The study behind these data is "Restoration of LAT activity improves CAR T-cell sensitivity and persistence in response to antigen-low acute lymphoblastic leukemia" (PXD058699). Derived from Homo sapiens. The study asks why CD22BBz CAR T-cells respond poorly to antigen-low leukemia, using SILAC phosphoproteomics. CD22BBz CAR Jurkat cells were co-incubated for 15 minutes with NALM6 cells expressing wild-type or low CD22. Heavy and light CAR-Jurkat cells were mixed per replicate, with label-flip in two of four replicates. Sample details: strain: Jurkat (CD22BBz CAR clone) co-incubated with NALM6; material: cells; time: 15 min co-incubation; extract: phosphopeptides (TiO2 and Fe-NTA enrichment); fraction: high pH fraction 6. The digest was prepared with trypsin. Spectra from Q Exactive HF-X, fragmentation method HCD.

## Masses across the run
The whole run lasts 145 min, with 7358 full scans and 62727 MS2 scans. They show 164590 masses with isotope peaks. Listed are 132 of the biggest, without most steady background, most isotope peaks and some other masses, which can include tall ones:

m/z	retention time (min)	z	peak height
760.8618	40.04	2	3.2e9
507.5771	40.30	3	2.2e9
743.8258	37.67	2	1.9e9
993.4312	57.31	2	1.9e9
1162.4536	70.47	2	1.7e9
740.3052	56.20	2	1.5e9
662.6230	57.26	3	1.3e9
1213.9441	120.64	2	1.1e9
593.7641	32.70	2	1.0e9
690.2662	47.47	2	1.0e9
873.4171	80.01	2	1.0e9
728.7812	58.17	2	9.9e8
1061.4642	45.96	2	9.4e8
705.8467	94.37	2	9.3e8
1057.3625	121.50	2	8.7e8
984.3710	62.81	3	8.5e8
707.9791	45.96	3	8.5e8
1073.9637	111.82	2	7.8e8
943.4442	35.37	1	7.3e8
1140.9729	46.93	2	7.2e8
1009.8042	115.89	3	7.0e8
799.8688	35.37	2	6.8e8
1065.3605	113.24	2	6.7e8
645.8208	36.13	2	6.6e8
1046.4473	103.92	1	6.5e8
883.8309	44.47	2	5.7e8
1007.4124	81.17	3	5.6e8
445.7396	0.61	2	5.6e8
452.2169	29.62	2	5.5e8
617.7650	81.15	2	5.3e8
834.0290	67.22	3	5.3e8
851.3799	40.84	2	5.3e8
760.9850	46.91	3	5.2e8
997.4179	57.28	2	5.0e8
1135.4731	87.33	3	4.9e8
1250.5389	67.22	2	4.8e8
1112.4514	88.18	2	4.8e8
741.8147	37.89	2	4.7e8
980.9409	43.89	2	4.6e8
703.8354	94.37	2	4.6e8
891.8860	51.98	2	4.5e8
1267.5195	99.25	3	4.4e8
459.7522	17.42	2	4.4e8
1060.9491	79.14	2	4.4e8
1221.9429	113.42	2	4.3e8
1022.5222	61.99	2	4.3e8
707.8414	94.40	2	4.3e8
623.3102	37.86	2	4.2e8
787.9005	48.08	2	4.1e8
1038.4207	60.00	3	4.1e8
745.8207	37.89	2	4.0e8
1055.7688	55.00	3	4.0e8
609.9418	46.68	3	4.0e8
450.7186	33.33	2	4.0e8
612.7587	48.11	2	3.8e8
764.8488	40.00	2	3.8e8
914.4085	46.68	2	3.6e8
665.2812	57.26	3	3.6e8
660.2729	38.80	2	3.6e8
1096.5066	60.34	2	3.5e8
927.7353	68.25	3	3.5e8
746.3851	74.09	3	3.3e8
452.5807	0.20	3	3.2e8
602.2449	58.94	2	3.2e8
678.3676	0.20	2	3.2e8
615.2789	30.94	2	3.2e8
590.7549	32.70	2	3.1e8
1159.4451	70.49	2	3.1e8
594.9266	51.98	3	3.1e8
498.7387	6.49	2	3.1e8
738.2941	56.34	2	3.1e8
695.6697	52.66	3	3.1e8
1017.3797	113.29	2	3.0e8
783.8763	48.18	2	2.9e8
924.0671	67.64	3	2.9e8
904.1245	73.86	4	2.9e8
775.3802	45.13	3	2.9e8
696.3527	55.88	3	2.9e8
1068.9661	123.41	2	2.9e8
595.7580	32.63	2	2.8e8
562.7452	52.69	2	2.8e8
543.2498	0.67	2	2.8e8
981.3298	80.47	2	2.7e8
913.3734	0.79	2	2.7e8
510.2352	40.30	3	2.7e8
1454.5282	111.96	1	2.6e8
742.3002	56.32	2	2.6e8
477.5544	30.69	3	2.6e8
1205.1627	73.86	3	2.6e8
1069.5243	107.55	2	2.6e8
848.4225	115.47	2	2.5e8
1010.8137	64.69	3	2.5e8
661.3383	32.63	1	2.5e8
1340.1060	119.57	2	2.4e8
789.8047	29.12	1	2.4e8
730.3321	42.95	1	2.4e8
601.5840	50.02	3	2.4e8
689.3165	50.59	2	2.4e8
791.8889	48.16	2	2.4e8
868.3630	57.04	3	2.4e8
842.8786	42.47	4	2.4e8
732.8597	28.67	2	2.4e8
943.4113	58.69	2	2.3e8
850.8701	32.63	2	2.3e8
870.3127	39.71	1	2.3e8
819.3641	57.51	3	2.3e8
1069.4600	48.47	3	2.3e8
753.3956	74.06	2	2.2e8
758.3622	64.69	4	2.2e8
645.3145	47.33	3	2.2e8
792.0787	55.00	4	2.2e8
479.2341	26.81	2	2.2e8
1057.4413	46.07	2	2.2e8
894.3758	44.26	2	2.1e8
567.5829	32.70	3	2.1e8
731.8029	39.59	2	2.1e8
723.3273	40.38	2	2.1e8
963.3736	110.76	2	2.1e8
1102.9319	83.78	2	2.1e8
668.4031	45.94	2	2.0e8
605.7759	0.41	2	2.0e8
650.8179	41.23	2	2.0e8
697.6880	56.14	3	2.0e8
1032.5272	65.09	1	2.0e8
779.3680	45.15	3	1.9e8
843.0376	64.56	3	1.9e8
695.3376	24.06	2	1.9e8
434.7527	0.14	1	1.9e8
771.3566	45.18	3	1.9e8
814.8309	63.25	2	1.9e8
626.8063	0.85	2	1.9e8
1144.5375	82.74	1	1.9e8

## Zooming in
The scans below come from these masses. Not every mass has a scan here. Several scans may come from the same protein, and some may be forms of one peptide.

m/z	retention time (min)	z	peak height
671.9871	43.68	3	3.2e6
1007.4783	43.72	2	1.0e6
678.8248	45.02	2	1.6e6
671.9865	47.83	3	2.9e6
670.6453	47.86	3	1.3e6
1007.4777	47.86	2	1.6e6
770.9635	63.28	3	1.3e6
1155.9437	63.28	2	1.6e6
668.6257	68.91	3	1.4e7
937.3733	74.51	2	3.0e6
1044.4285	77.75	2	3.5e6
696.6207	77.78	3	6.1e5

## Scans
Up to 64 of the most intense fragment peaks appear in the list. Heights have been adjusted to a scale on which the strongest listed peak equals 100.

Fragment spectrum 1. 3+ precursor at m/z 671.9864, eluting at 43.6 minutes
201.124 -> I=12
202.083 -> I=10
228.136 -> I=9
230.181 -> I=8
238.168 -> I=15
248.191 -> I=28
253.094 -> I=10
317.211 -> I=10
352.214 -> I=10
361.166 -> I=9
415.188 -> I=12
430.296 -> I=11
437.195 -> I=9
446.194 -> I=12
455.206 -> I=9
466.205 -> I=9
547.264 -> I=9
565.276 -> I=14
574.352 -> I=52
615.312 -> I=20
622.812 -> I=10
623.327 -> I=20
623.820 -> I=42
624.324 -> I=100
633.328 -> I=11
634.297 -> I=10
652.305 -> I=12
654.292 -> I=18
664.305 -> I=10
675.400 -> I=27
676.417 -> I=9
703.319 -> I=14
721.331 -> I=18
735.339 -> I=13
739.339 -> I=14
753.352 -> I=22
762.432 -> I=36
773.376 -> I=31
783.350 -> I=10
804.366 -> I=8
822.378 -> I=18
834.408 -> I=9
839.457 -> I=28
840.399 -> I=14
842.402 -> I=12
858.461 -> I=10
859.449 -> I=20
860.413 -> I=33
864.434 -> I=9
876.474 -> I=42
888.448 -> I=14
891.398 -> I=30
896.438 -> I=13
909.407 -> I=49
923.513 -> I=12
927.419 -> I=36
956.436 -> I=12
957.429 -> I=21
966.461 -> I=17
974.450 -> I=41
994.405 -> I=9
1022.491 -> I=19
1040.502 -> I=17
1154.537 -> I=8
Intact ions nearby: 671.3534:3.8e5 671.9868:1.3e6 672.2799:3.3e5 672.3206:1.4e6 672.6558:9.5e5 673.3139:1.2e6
Proposed sequence: STPSHGSVSSLNSTGSLS(+79.97)PK(+4.03), probability 0.98
Peak identities:
SL internal: 201.12
NS internal: 202.08
LN internal: 228.14
y2-H2O: 230.18
y2: 248.19
y3-H3PO4: 317.21
y3: 415.19
y4-H3PO4: 430.30
b10-H2O++: 455.21
PSHGS internal: 466.21
PSHGSV internal: 565.28
y6-H3PO4: 574.35
y5: 615.31
b7: 654.29
y7-H3PO4: 675.40
b8-H2O: 735.34
b8: 753.35
y8-H3PO4: 762.43
y7: 773.38
b9-H2O: 822.38
b9: 840.40
y8-H2O: 842.40
y8: 860.41
y18-H3PO4++: 864.43
y9-H3PO4: 876.47
b10-H2O: 909.41
b10: 927.42
y9-H2O: 956.44
y9-NH3: 957.43
y9: 974.45
b11-H2O: 1022.49
b11: 1040.50
b12: 1154.54

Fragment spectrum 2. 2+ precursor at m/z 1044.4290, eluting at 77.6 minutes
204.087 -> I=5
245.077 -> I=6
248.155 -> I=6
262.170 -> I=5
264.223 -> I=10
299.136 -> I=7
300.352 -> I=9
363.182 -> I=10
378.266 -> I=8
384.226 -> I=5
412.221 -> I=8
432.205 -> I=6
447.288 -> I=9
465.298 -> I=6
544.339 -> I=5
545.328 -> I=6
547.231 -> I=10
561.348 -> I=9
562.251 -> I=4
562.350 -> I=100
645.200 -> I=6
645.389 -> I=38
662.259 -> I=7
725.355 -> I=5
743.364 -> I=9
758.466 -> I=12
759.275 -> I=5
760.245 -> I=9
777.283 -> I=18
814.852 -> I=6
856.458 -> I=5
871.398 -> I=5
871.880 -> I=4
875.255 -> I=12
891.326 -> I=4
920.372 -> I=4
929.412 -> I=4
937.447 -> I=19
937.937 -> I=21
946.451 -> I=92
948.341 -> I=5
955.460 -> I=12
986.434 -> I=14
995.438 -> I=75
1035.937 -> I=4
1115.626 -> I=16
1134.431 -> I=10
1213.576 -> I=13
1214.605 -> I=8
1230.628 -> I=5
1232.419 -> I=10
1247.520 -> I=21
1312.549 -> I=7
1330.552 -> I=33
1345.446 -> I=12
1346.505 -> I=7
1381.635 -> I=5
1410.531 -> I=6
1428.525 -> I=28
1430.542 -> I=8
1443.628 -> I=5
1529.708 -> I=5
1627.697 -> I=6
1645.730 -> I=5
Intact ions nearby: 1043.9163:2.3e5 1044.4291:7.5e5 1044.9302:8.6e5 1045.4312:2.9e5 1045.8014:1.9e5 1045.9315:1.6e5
Proposed sequence: K(+4.03)DDS(+79.97)DDDGGGWIT(+79.97)PSNIK(+4.03), probability 0.99
Peak identities:
b2: 248.16
y2: 264.22
PSN internal: 299.14
b3: 363.18
y3: 378.27
PSNI internal: 412.22
b4-H3PO4: 432.21
y4-H2O: 447.29
y4: 465.30
y5-H2O: 544.34
y5-NH3: 545.33
b5-H3PO4: 547.23
y5: 562.35
b5: 645.20
y6-H3PO4: 645.39
b6-H3PO4: 662.26
y6-H2O: 725.36
y6: 743.36
y7-H3PO4: 758.47
b6: 760.25
b7-H3PO4: 777.28
y7: 856.46
y16-H3PO4++: 871.88
b7: 875.26
b9-H3PO4: 891.33
b17-H3PO4++: 920.37
b10-H3PO4: 948.34
parent-H3PO4++: 995.44
y11-H3PO4: 1115.63
b11-H3PO4: 1134.43
y11: 1213.58
y12-H3PO4: 1230.63
b11: 1232.42
b12-H3PO4: 1247.52
b13-H3PO4: 1428.53
y13: 1443.63
y15-H3PO4: 1627.70

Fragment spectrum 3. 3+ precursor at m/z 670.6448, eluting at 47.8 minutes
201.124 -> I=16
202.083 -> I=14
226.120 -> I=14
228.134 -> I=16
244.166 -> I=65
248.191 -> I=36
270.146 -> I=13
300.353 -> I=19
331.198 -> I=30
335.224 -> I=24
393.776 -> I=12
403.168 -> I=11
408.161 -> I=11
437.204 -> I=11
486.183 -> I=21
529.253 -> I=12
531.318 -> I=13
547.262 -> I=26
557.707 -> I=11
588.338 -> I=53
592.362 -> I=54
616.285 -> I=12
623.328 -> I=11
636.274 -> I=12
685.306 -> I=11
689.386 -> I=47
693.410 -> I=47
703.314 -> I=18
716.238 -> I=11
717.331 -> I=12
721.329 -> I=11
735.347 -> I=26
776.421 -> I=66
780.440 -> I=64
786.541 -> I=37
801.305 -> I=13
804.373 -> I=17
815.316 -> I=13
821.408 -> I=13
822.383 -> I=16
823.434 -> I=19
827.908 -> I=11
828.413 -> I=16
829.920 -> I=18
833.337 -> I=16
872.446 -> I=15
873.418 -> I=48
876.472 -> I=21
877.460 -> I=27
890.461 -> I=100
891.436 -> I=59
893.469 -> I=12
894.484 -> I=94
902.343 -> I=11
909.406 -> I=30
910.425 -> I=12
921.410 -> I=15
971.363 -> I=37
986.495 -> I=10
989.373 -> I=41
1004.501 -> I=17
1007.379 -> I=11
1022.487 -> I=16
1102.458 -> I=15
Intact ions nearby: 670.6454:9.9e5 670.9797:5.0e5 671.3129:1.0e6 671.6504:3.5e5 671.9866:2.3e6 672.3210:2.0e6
Proposed sequence: ST(+79.97)PSHGSVSSLNSTGSLSPK, probability 0.50; or STPS(+79.97)HGSVSSLNSTGSLSPK, probability 0.30; or S(+79.97)TPSHGSVSSLNSTGSLSPK, probability 0.10; or STPSHGS(+79.97)VSSLNSTGSLSPK, probability 0.10
Localization is not certain.
Peak identities, taking the likeliest candidate:
SL internal: 201.12
NS internal: 202.08
LN internal: 228.13
y2: 244.17
y3: 331.20
b8-H2O++: 408.16
y5: 531.32
y6: 588.34
b7-H3PO4: 636.27
y7: 689.39
b7-H2O: 716.24
b8-H3PO4: 735.35
y8: 776.42
b8-H2O: 815.32
b9-H3PO4: 822.38
y9-H2O: 872.45
y9-NH3: 873.42
y9: 890.46
b9-H2O: 902.34
b10-H3PO4: 909.41
b10-H2O: 989.37
b10: 1007.38
b11-H3PO4: 1022.49
b11-H2O: 1102.46

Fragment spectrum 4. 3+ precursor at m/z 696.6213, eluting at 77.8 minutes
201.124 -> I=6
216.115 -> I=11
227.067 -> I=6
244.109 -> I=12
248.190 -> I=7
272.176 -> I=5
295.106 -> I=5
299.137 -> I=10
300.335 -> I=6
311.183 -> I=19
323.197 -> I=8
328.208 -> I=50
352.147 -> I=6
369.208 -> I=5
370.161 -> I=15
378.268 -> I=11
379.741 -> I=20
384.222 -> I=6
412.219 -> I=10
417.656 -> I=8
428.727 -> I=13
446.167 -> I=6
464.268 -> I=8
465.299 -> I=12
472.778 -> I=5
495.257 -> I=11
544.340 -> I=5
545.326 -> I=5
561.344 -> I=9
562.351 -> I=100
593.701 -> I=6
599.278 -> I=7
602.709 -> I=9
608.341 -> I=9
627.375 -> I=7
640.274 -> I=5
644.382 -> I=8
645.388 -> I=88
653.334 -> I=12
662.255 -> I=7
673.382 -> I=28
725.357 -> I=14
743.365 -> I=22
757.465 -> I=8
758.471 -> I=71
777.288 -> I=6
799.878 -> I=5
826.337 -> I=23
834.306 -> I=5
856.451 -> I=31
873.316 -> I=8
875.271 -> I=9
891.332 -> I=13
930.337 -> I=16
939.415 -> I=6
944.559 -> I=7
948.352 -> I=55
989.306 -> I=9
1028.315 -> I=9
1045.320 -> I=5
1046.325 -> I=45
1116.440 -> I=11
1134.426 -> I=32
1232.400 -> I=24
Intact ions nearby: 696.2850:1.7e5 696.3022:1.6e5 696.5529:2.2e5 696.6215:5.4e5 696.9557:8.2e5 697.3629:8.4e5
The same neutral mass as scan 2, at another charge and at about the same time. Recurring here: that scan's b7, b11, y3, y4, y5, y6 and y7.
Proposed sequence: K(+4.03)DDS(+79.97)DDDGGGWIT(+79.97)PSNIK(+4.03), probability 0.99
Peak identities:
GW-CO internal: 216.12
GW internal: 244.11
IT(+79.97) internal: 295.11
PSN internal: 299.14
y6-H3PO4++: 323.20
y3: 378.27
y7-H3PO4++: 379.74
PSNI internal: 412.22
b8-H3PO4++: 417.66
y7++: 428.73
b9-H3PO4++: 446.17
y4: 465.30
y8-H3PO4++: 472.78
y5-H2O: 544.34
y5-NH3: 545.33
y5: 562.35
y6-H3PO4: 645.39
b6-H3PO4: 662.26
y6-H2O: 725.36
y6: 743.37
y7-H3PO4: 758.47
b7-H3PO4: 777.29
b8-H3PO4: 834.31
y7: 856.45
b7: 875.27
b9-H3PO4: 891.33
y8-H3PO4: 944.56
b10-H3PO4: 948.35
b9: 989.31
b10-H2O: 1028.32
b10: 1046.33
b11-H3PO4: 1134.43
b11: 1232.40

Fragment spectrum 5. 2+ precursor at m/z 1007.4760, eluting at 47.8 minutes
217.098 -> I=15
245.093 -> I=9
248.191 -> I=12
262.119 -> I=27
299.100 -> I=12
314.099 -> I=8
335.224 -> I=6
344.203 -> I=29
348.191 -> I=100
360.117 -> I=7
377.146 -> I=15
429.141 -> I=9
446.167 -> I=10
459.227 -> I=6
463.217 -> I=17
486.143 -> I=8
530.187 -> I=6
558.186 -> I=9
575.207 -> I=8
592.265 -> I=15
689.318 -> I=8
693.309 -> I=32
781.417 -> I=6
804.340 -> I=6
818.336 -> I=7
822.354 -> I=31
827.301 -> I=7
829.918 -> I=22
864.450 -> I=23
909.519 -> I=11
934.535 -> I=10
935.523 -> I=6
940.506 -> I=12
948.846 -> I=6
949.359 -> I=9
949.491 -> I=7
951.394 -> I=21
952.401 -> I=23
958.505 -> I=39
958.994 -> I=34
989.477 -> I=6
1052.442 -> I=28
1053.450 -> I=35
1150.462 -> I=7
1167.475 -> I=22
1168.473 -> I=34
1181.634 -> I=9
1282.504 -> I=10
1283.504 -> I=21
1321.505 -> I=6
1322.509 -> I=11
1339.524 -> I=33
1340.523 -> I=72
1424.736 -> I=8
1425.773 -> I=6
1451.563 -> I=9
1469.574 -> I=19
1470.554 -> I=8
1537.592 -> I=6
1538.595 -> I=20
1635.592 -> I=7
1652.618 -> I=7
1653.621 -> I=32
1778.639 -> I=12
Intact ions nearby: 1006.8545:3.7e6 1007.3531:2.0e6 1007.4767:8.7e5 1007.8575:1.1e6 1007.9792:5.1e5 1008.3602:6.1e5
Proposed sequence: S(+79.97)TPSHGSVSSLNSTGSLSPK(+4.03), probability 0.40; or STPS(+79.97)HGSVSSLNSTGSLSPK(+4.03), probability 0.25
Localization is not certain.
Peak identities, taking the likeliest candidate:
y2: 248.19
y3: 335.22
y16++: 781.42
y18-H2O++: 864.45
y12: 1181.63
y15: 1424.74

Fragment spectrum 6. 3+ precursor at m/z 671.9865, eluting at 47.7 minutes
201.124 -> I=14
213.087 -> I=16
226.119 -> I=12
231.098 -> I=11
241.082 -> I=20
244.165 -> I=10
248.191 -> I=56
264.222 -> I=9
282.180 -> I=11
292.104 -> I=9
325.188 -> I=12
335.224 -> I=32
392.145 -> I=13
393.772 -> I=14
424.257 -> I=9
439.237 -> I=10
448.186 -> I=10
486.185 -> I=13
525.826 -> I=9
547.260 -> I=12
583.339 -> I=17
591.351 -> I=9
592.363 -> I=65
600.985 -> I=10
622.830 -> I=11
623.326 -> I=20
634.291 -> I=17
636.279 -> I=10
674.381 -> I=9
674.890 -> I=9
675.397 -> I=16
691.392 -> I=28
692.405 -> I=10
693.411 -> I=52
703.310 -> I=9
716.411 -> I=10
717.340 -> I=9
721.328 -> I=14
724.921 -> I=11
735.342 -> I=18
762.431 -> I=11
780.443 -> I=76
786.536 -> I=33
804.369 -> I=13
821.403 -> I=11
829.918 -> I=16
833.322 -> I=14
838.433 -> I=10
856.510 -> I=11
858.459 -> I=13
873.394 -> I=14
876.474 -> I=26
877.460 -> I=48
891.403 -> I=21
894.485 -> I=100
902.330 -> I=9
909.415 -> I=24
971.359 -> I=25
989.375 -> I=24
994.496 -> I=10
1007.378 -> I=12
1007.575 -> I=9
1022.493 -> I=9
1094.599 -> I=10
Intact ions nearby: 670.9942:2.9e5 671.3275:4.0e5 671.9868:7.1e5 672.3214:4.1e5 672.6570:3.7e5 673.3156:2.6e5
Proposed sequence: ST(+79.97)PSHGSVSSLNSTGSLSPK(+4.03), probability 0.35; or STPSHGS(+79.97)VSSLNSTGSLSPK(+4.03), probability 0.30; or STPS(+79.97)HGSVSSLNSTGSLSPK(+4.03), probability 0.20; or S(+79.97)TPSHGSVSSLNSTGSLSPK(+4.03), probability 0.15
Localization is not certain.
Peak identities, taking the likeliest candidate:
SL internal: 201.12
y2: 248.19
y3: 335.22
y9-NH3++: 439.24
y6: 592.36
b7-H3PO4: 636.28
y7-H2O: 675.40
y7: 693.41
b8-H3PO4: 735.34
y8-H2O: 762.43
y8: 780.44
b8: 833.32
y9-H2O: 876.47
y9-NH3: 877.46
y9: 894.49
b10-H3PO4: 909.42
b10-H2O: 989.38
b10: 1007.38
y10: 1007.58
b11-H3PO4: 1022.49
y11: 1094.60

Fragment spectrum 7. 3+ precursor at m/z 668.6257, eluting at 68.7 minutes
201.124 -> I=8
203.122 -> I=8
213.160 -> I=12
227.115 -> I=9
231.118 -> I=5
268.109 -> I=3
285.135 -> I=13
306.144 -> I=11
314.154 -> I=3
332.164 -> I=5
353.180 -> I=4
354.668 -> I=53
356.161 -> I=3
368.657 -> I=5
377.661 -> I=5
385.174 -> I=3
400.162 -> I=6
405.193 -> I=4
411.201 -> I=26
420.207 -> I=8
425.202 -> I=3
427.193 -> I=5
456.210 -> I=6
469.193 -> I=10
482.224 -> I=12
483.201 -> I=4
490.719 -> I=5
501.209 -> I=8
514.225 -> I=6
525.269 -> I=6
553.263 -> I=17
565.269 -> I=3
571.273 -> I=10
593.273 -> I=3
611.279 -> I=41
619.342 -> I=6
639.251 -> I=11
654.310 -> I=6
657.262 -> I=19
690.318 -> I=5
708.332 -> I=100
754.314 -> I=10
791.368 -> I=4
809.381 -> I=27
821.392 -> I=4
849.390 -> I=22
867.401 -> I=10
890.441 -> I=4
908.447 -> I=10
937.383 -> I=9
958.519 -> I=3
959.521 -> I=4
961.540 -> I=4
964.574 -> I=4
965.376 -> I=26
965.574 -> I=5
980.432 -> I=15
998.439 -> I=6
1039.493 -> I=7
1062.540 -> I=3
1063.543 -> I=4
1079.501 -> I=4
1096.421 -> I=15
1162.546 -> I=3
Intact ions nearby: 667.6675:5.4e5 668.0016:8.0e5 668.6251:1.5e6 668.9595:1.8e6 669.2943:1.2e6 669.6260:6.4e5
Proposed sequence: FHDTSS(+79.97)PLMVTPPSAEAH, probability 0.70; or FHDTS(+79.97)SPLMVTPPSAEAH, probability 0.25
Localization is not certain.
Peak identities, taking the likeliest candidate:
VT internal: 201.12
MV-CO internal: 203.12
y2: 227.12
MV internal: 231.12
b2: 285.14
y6++: 306.14
MVT-H2O internal: 314.15
MVT internal: 332.16
PPSA internal: 353.18
y7++: 354.67
y3: 356.16
b7-H3PO4++: 377.66
PSAE internal: 385.17
b3: 400.16
y8++: 405.19
y4: 427.19
PSAEA internal: 456.21
PPSAE internal: 482.22
b4: 501.21
y5: 514.23
PPSAEA internal: 553.26
y6-H2O: 593.27
y6: 611.28
b6-H3PO4: 657.26
y7-H2O: 690.32
y7: 708.33
b7-H3PO4: 754.31
y8-H2O: 791.37
y8: 809.38
b8-H3PO4: 867.40
y9-H2O: 890.44
y9: 908.45
a8: 937.38
b8: 965.38
b9-H3PO4: 998.44
y10: 1039.49
b9: 1096.42

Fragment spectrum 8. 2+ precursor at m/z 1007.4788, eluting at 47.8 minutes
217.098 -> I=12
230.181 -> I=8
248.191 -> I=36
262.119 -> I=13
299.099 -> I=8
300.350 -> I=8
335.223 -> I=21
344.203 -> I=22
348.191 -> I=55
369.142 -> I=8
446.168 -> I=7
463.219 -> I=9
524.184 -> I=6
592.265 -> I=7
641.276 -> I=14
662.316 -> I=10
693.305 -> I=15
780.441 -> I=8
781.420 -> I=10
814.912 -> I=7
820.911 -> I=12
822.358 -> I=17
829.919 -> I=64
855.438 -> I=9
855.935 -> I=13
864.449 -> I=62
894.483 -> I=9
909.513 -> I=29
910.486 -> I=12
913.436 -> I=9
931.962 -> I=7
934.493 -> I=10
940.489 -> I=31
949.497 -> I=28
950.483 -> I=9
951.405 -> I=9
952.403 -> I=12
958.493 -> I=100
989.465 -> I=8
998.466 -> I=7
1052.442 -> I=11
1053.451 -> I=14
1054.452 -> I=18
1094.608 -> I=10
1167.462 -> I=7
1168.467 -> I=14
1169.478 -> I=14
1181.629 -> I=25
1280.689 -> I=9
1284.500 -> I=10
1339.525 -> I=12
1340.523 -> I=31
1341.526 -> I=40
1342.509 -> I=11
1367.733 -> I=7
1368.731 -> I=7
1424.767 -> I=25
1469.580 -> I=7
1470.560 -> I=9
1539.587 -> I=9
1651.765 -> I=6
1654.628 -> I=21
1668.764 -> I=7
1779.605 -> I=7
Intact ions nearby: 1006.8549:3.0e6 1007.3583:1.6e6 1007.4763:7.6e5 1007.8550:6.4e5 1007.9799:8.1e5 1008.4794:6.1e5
Proposed sequence: STPS(+79.97)HGSVSSLNSTGSLSPK(+4.03), probability 0.90; or S(+79.97)TPSHGSVSSLNSTGSLSPK(+4.03), probability 0.10
Localization is not certain.
Peak identities, taking the likeliest candidate:
y2-H2O: 230.18
y2: 248.19
y3: 335.22
y8: 780.44
y18-H3PO4++: 864.45
y9: 894.48
y18++: 913.44
parent-H3PO4++: 958.49
parent-H2O++: 998.47
y11: 1094.61
y12: 1181.63
y13: 1280.69
y14: 1367.73
y14 13C: 1368.73
y15: 1424.77

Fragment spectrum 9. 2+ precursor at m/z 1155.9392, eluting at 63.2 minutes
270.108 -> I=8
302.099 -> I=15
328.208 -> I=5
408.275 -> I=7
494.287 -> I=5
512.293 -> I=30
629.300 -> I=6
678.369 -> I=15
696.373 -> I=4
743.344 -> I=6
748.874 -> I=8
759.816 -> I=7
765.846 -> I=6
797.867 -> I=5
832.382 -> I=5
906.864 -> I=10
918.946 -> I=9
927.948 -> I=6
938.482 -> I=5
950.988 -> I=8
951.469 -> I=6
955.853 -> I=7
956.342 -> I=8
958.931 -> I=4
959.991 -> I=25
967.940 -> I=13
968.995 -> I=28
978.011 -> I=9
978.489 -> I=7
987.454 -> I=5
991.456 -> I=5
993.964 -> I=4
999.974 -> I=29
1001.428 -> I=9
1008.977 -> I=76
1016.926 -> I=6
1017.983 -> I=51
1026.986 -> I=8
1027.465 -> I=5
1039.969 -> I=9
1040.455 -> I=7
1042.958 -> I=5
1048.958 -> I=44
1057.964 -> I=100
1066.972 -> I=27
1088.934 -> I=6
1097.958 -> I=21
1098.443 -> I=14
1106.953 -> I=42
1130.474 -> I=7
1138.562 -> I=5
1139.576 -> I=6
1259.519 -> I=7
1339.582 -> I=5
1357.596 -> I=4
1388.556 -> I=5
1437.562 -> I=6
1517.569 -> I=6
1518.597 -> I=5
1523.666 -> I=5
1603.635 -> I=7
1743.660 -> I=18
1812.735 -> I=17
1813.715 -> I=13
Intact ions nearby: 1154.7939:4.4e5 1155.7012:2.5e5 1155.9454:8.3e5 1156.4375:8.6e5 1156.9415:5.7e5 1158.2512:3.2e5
Proposed sequence: GEDVPS(+79.97)EEEEEEENGFEDR(+6.02), probability 0.90
Peak identities:
b3: 302.10
y5: 629.30
y6: 743.34
y15-H3PO4++: 906.86
y15++: 955.85
y8: 1001.43
parent-H3PO4++: 1106.95
y9: 1130.47
y10: 1259.52
y11: 1388.56

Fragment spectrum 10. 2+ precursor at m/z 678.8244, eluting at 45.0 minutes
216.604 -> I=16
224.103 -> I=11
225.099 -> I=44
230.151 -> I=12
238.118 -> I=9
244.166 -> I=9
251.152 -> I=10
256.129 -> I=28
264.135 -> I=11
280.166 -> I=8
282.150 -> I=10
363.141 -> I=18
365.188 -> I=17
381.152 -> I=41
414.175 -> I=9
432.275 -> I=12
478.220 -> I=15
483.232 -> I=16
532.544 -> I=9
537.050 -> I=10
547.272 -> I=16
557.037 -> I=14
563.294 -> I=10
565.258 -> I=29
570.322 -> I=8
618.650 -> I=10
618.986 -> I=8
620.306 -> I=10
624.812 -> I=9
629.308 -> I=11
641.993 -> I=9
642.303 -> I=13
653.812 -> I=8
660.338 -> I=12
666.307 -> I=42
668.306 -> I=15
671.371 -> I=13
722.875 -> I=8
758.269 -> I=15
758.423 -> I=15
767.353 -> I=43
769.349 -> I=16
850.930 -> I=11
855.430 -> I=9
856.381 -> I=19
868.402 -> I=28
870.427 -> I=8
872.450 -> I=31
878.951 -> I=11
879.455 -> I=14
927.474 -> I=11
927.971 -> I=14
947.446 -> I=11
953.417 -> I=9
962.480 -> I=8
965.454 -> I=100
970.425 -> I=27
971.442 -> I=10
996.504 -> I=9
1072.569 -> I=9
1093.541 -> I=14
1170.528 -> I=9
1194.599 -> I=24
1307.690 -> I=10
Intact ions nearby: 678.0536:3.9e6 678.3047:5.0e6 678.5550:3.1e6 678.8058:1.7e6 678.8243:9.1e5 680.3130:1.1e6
Proposed sequence: VSSLNSTGSLS(+79.97)PK, probability 0.85; or VSSLNSTGS(+79.97)LSPK, probability 0.15
Localization is not certain.
Peak identities, taking the likeliest candidate:
y2: 244.17
b3-H2O: 256.13
y6-H3PO4: 570.32
y6: 668.31
y7-H3PO4: 671.37
y7: 769.35
y8: 856.38
y9-H3PO4: 872.45
y9: 970.43
y11-H3PO4: 1072.57

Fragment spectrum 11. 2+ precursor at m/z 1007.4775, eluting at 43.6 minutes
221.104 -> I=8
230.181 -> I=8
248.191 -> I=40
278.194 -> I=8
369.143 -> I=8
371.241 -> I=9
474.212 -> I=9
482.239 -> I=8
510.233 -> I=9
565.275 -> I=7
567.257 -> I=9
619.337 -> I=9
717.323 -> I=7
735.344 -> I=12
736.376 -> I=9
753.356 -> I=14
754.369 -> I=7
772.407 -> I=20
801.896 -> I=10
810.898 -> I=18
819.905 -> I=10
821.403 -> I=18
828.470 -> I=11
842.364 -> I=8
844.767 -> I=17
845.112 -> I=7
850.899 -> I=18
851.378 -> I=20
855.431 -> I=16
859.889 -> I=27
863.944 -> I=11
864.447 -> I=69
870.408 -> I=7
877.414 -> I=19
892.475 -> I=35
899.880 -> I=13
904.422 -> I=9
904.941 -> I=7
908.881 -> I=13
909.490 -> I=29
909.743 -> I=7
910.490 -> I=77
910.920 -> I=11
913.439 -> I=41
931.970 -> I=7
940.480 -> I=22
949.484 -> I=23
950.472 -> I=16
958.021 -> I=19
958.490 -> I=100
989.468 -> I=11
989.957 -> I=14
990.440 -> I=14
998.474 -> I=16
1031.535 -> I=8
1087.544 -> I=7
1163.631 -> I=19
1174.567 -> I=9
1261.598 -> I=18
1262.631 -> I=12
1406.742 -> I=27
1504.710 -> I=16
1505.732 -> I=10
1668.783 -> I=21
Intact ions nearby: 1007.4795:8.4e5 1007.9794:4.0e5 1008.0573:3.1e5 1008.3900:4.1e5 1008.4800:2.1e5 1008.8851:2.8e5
Proposed sequence: STPSHGSVSSLNSTGSLS(+79.97)PK(+4.03), probability 0.80
Peak identities:
y2-H2O: 230.18
y2: 248.19
a5: 482.24
b5: 510.23
PSHGSV internal: 565.28
b6: 567.26
b8-H2O: 735.34
b8: 753.36
y16-H3PO4++: 772.41
y16++: 821.40
y18-H3PO4++: 864.45
y18-H2O++: 904.42
y18++: 913.44
parent-H3PO4++: 958.49
parent-H2O++: 998.47
y10: 1087.54
y12-H3PO4: 1163.63
y11: 1174.57
y12: 1261.60
y15-H3PO4: 1406.74
y15: 1504.71
b18-H3PO4: 1668.78

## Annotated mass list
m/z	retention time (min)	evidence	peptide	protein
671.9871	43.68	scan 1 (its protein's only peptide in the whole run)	STPSHGSVSSLNSTGSLS(+79.97)PK(+4.03)	EPS15L1 (rests on one peptide)
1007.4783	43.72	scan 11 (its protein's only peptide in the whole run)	STPSHGSVSSLNSTGSLS(+79.97)PK(+4.03) (uncertain)	EPS15L1, if the peptide is right (rests on one peptide)
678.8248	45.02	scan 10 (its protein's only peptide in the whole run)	VSSLNSTGSLS(+79.97)PK (site uncertain)	EPS15L1 (rests on one peptide)
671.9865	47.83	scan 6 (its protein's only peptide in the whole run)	ST(+79.97)PSHGSVSSLNSTGSLSPK(+4.03) (site uncertain)	EPS15L1 (rests on one peptide)
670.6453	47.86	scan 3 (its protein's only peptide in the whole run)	ST(+79.97)PSHGSVSSLNSTGSLSPK (site uncertain)	EPS15L1 (rests on one peptide)
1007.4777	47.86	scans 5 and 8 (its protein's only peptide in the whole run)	STPS(+79.97)HGSVSSLNSTGSLSPK(+4.03) (site uncertain)	EPS15L1 (rests on one peptide)
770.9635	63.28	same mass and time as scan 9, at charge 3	GEDVPS(+79.97)EEEEEEENGFEDR(+6.02)	NOB1
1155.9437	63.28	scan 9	GEDVPS(+79.97)EEEEEEENGFEDR(+6.02)	NOB1
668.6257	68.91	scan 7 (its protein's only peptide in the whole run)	FHDTSS(+79.97)PLMVTPPSAEAH (site uncertain)	EPS15L1 (rests on one peptide)
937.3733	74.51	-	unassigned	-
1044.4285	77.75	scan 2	K(+4.03)DDS(+79.97)DDDGGGWIT(+79.97)PSNIK(+4.03)	NOB1
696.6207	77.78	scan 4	K(+4.03)DDS(+79.97)DDDGGGWIT(+79.97)PSNIK(+4.03)	NOB1

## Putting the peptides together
- Scans 1, 3, 6, 7, 8 and 10: 3 peptides of Epidermal growth factor receptor substrate 15-like 1 (EPS15L1, Q9UBC2). These scans cover residues 103-120 and 238-257 of its 864 residues. Scans 5 and 11 may belong here too.
- Scans 2, 4 and 9: 2 peptides of RNA-binding protein NOB1 (NOB1, Q9ULX3). These scans cover residues 179-215 of its 412 residues.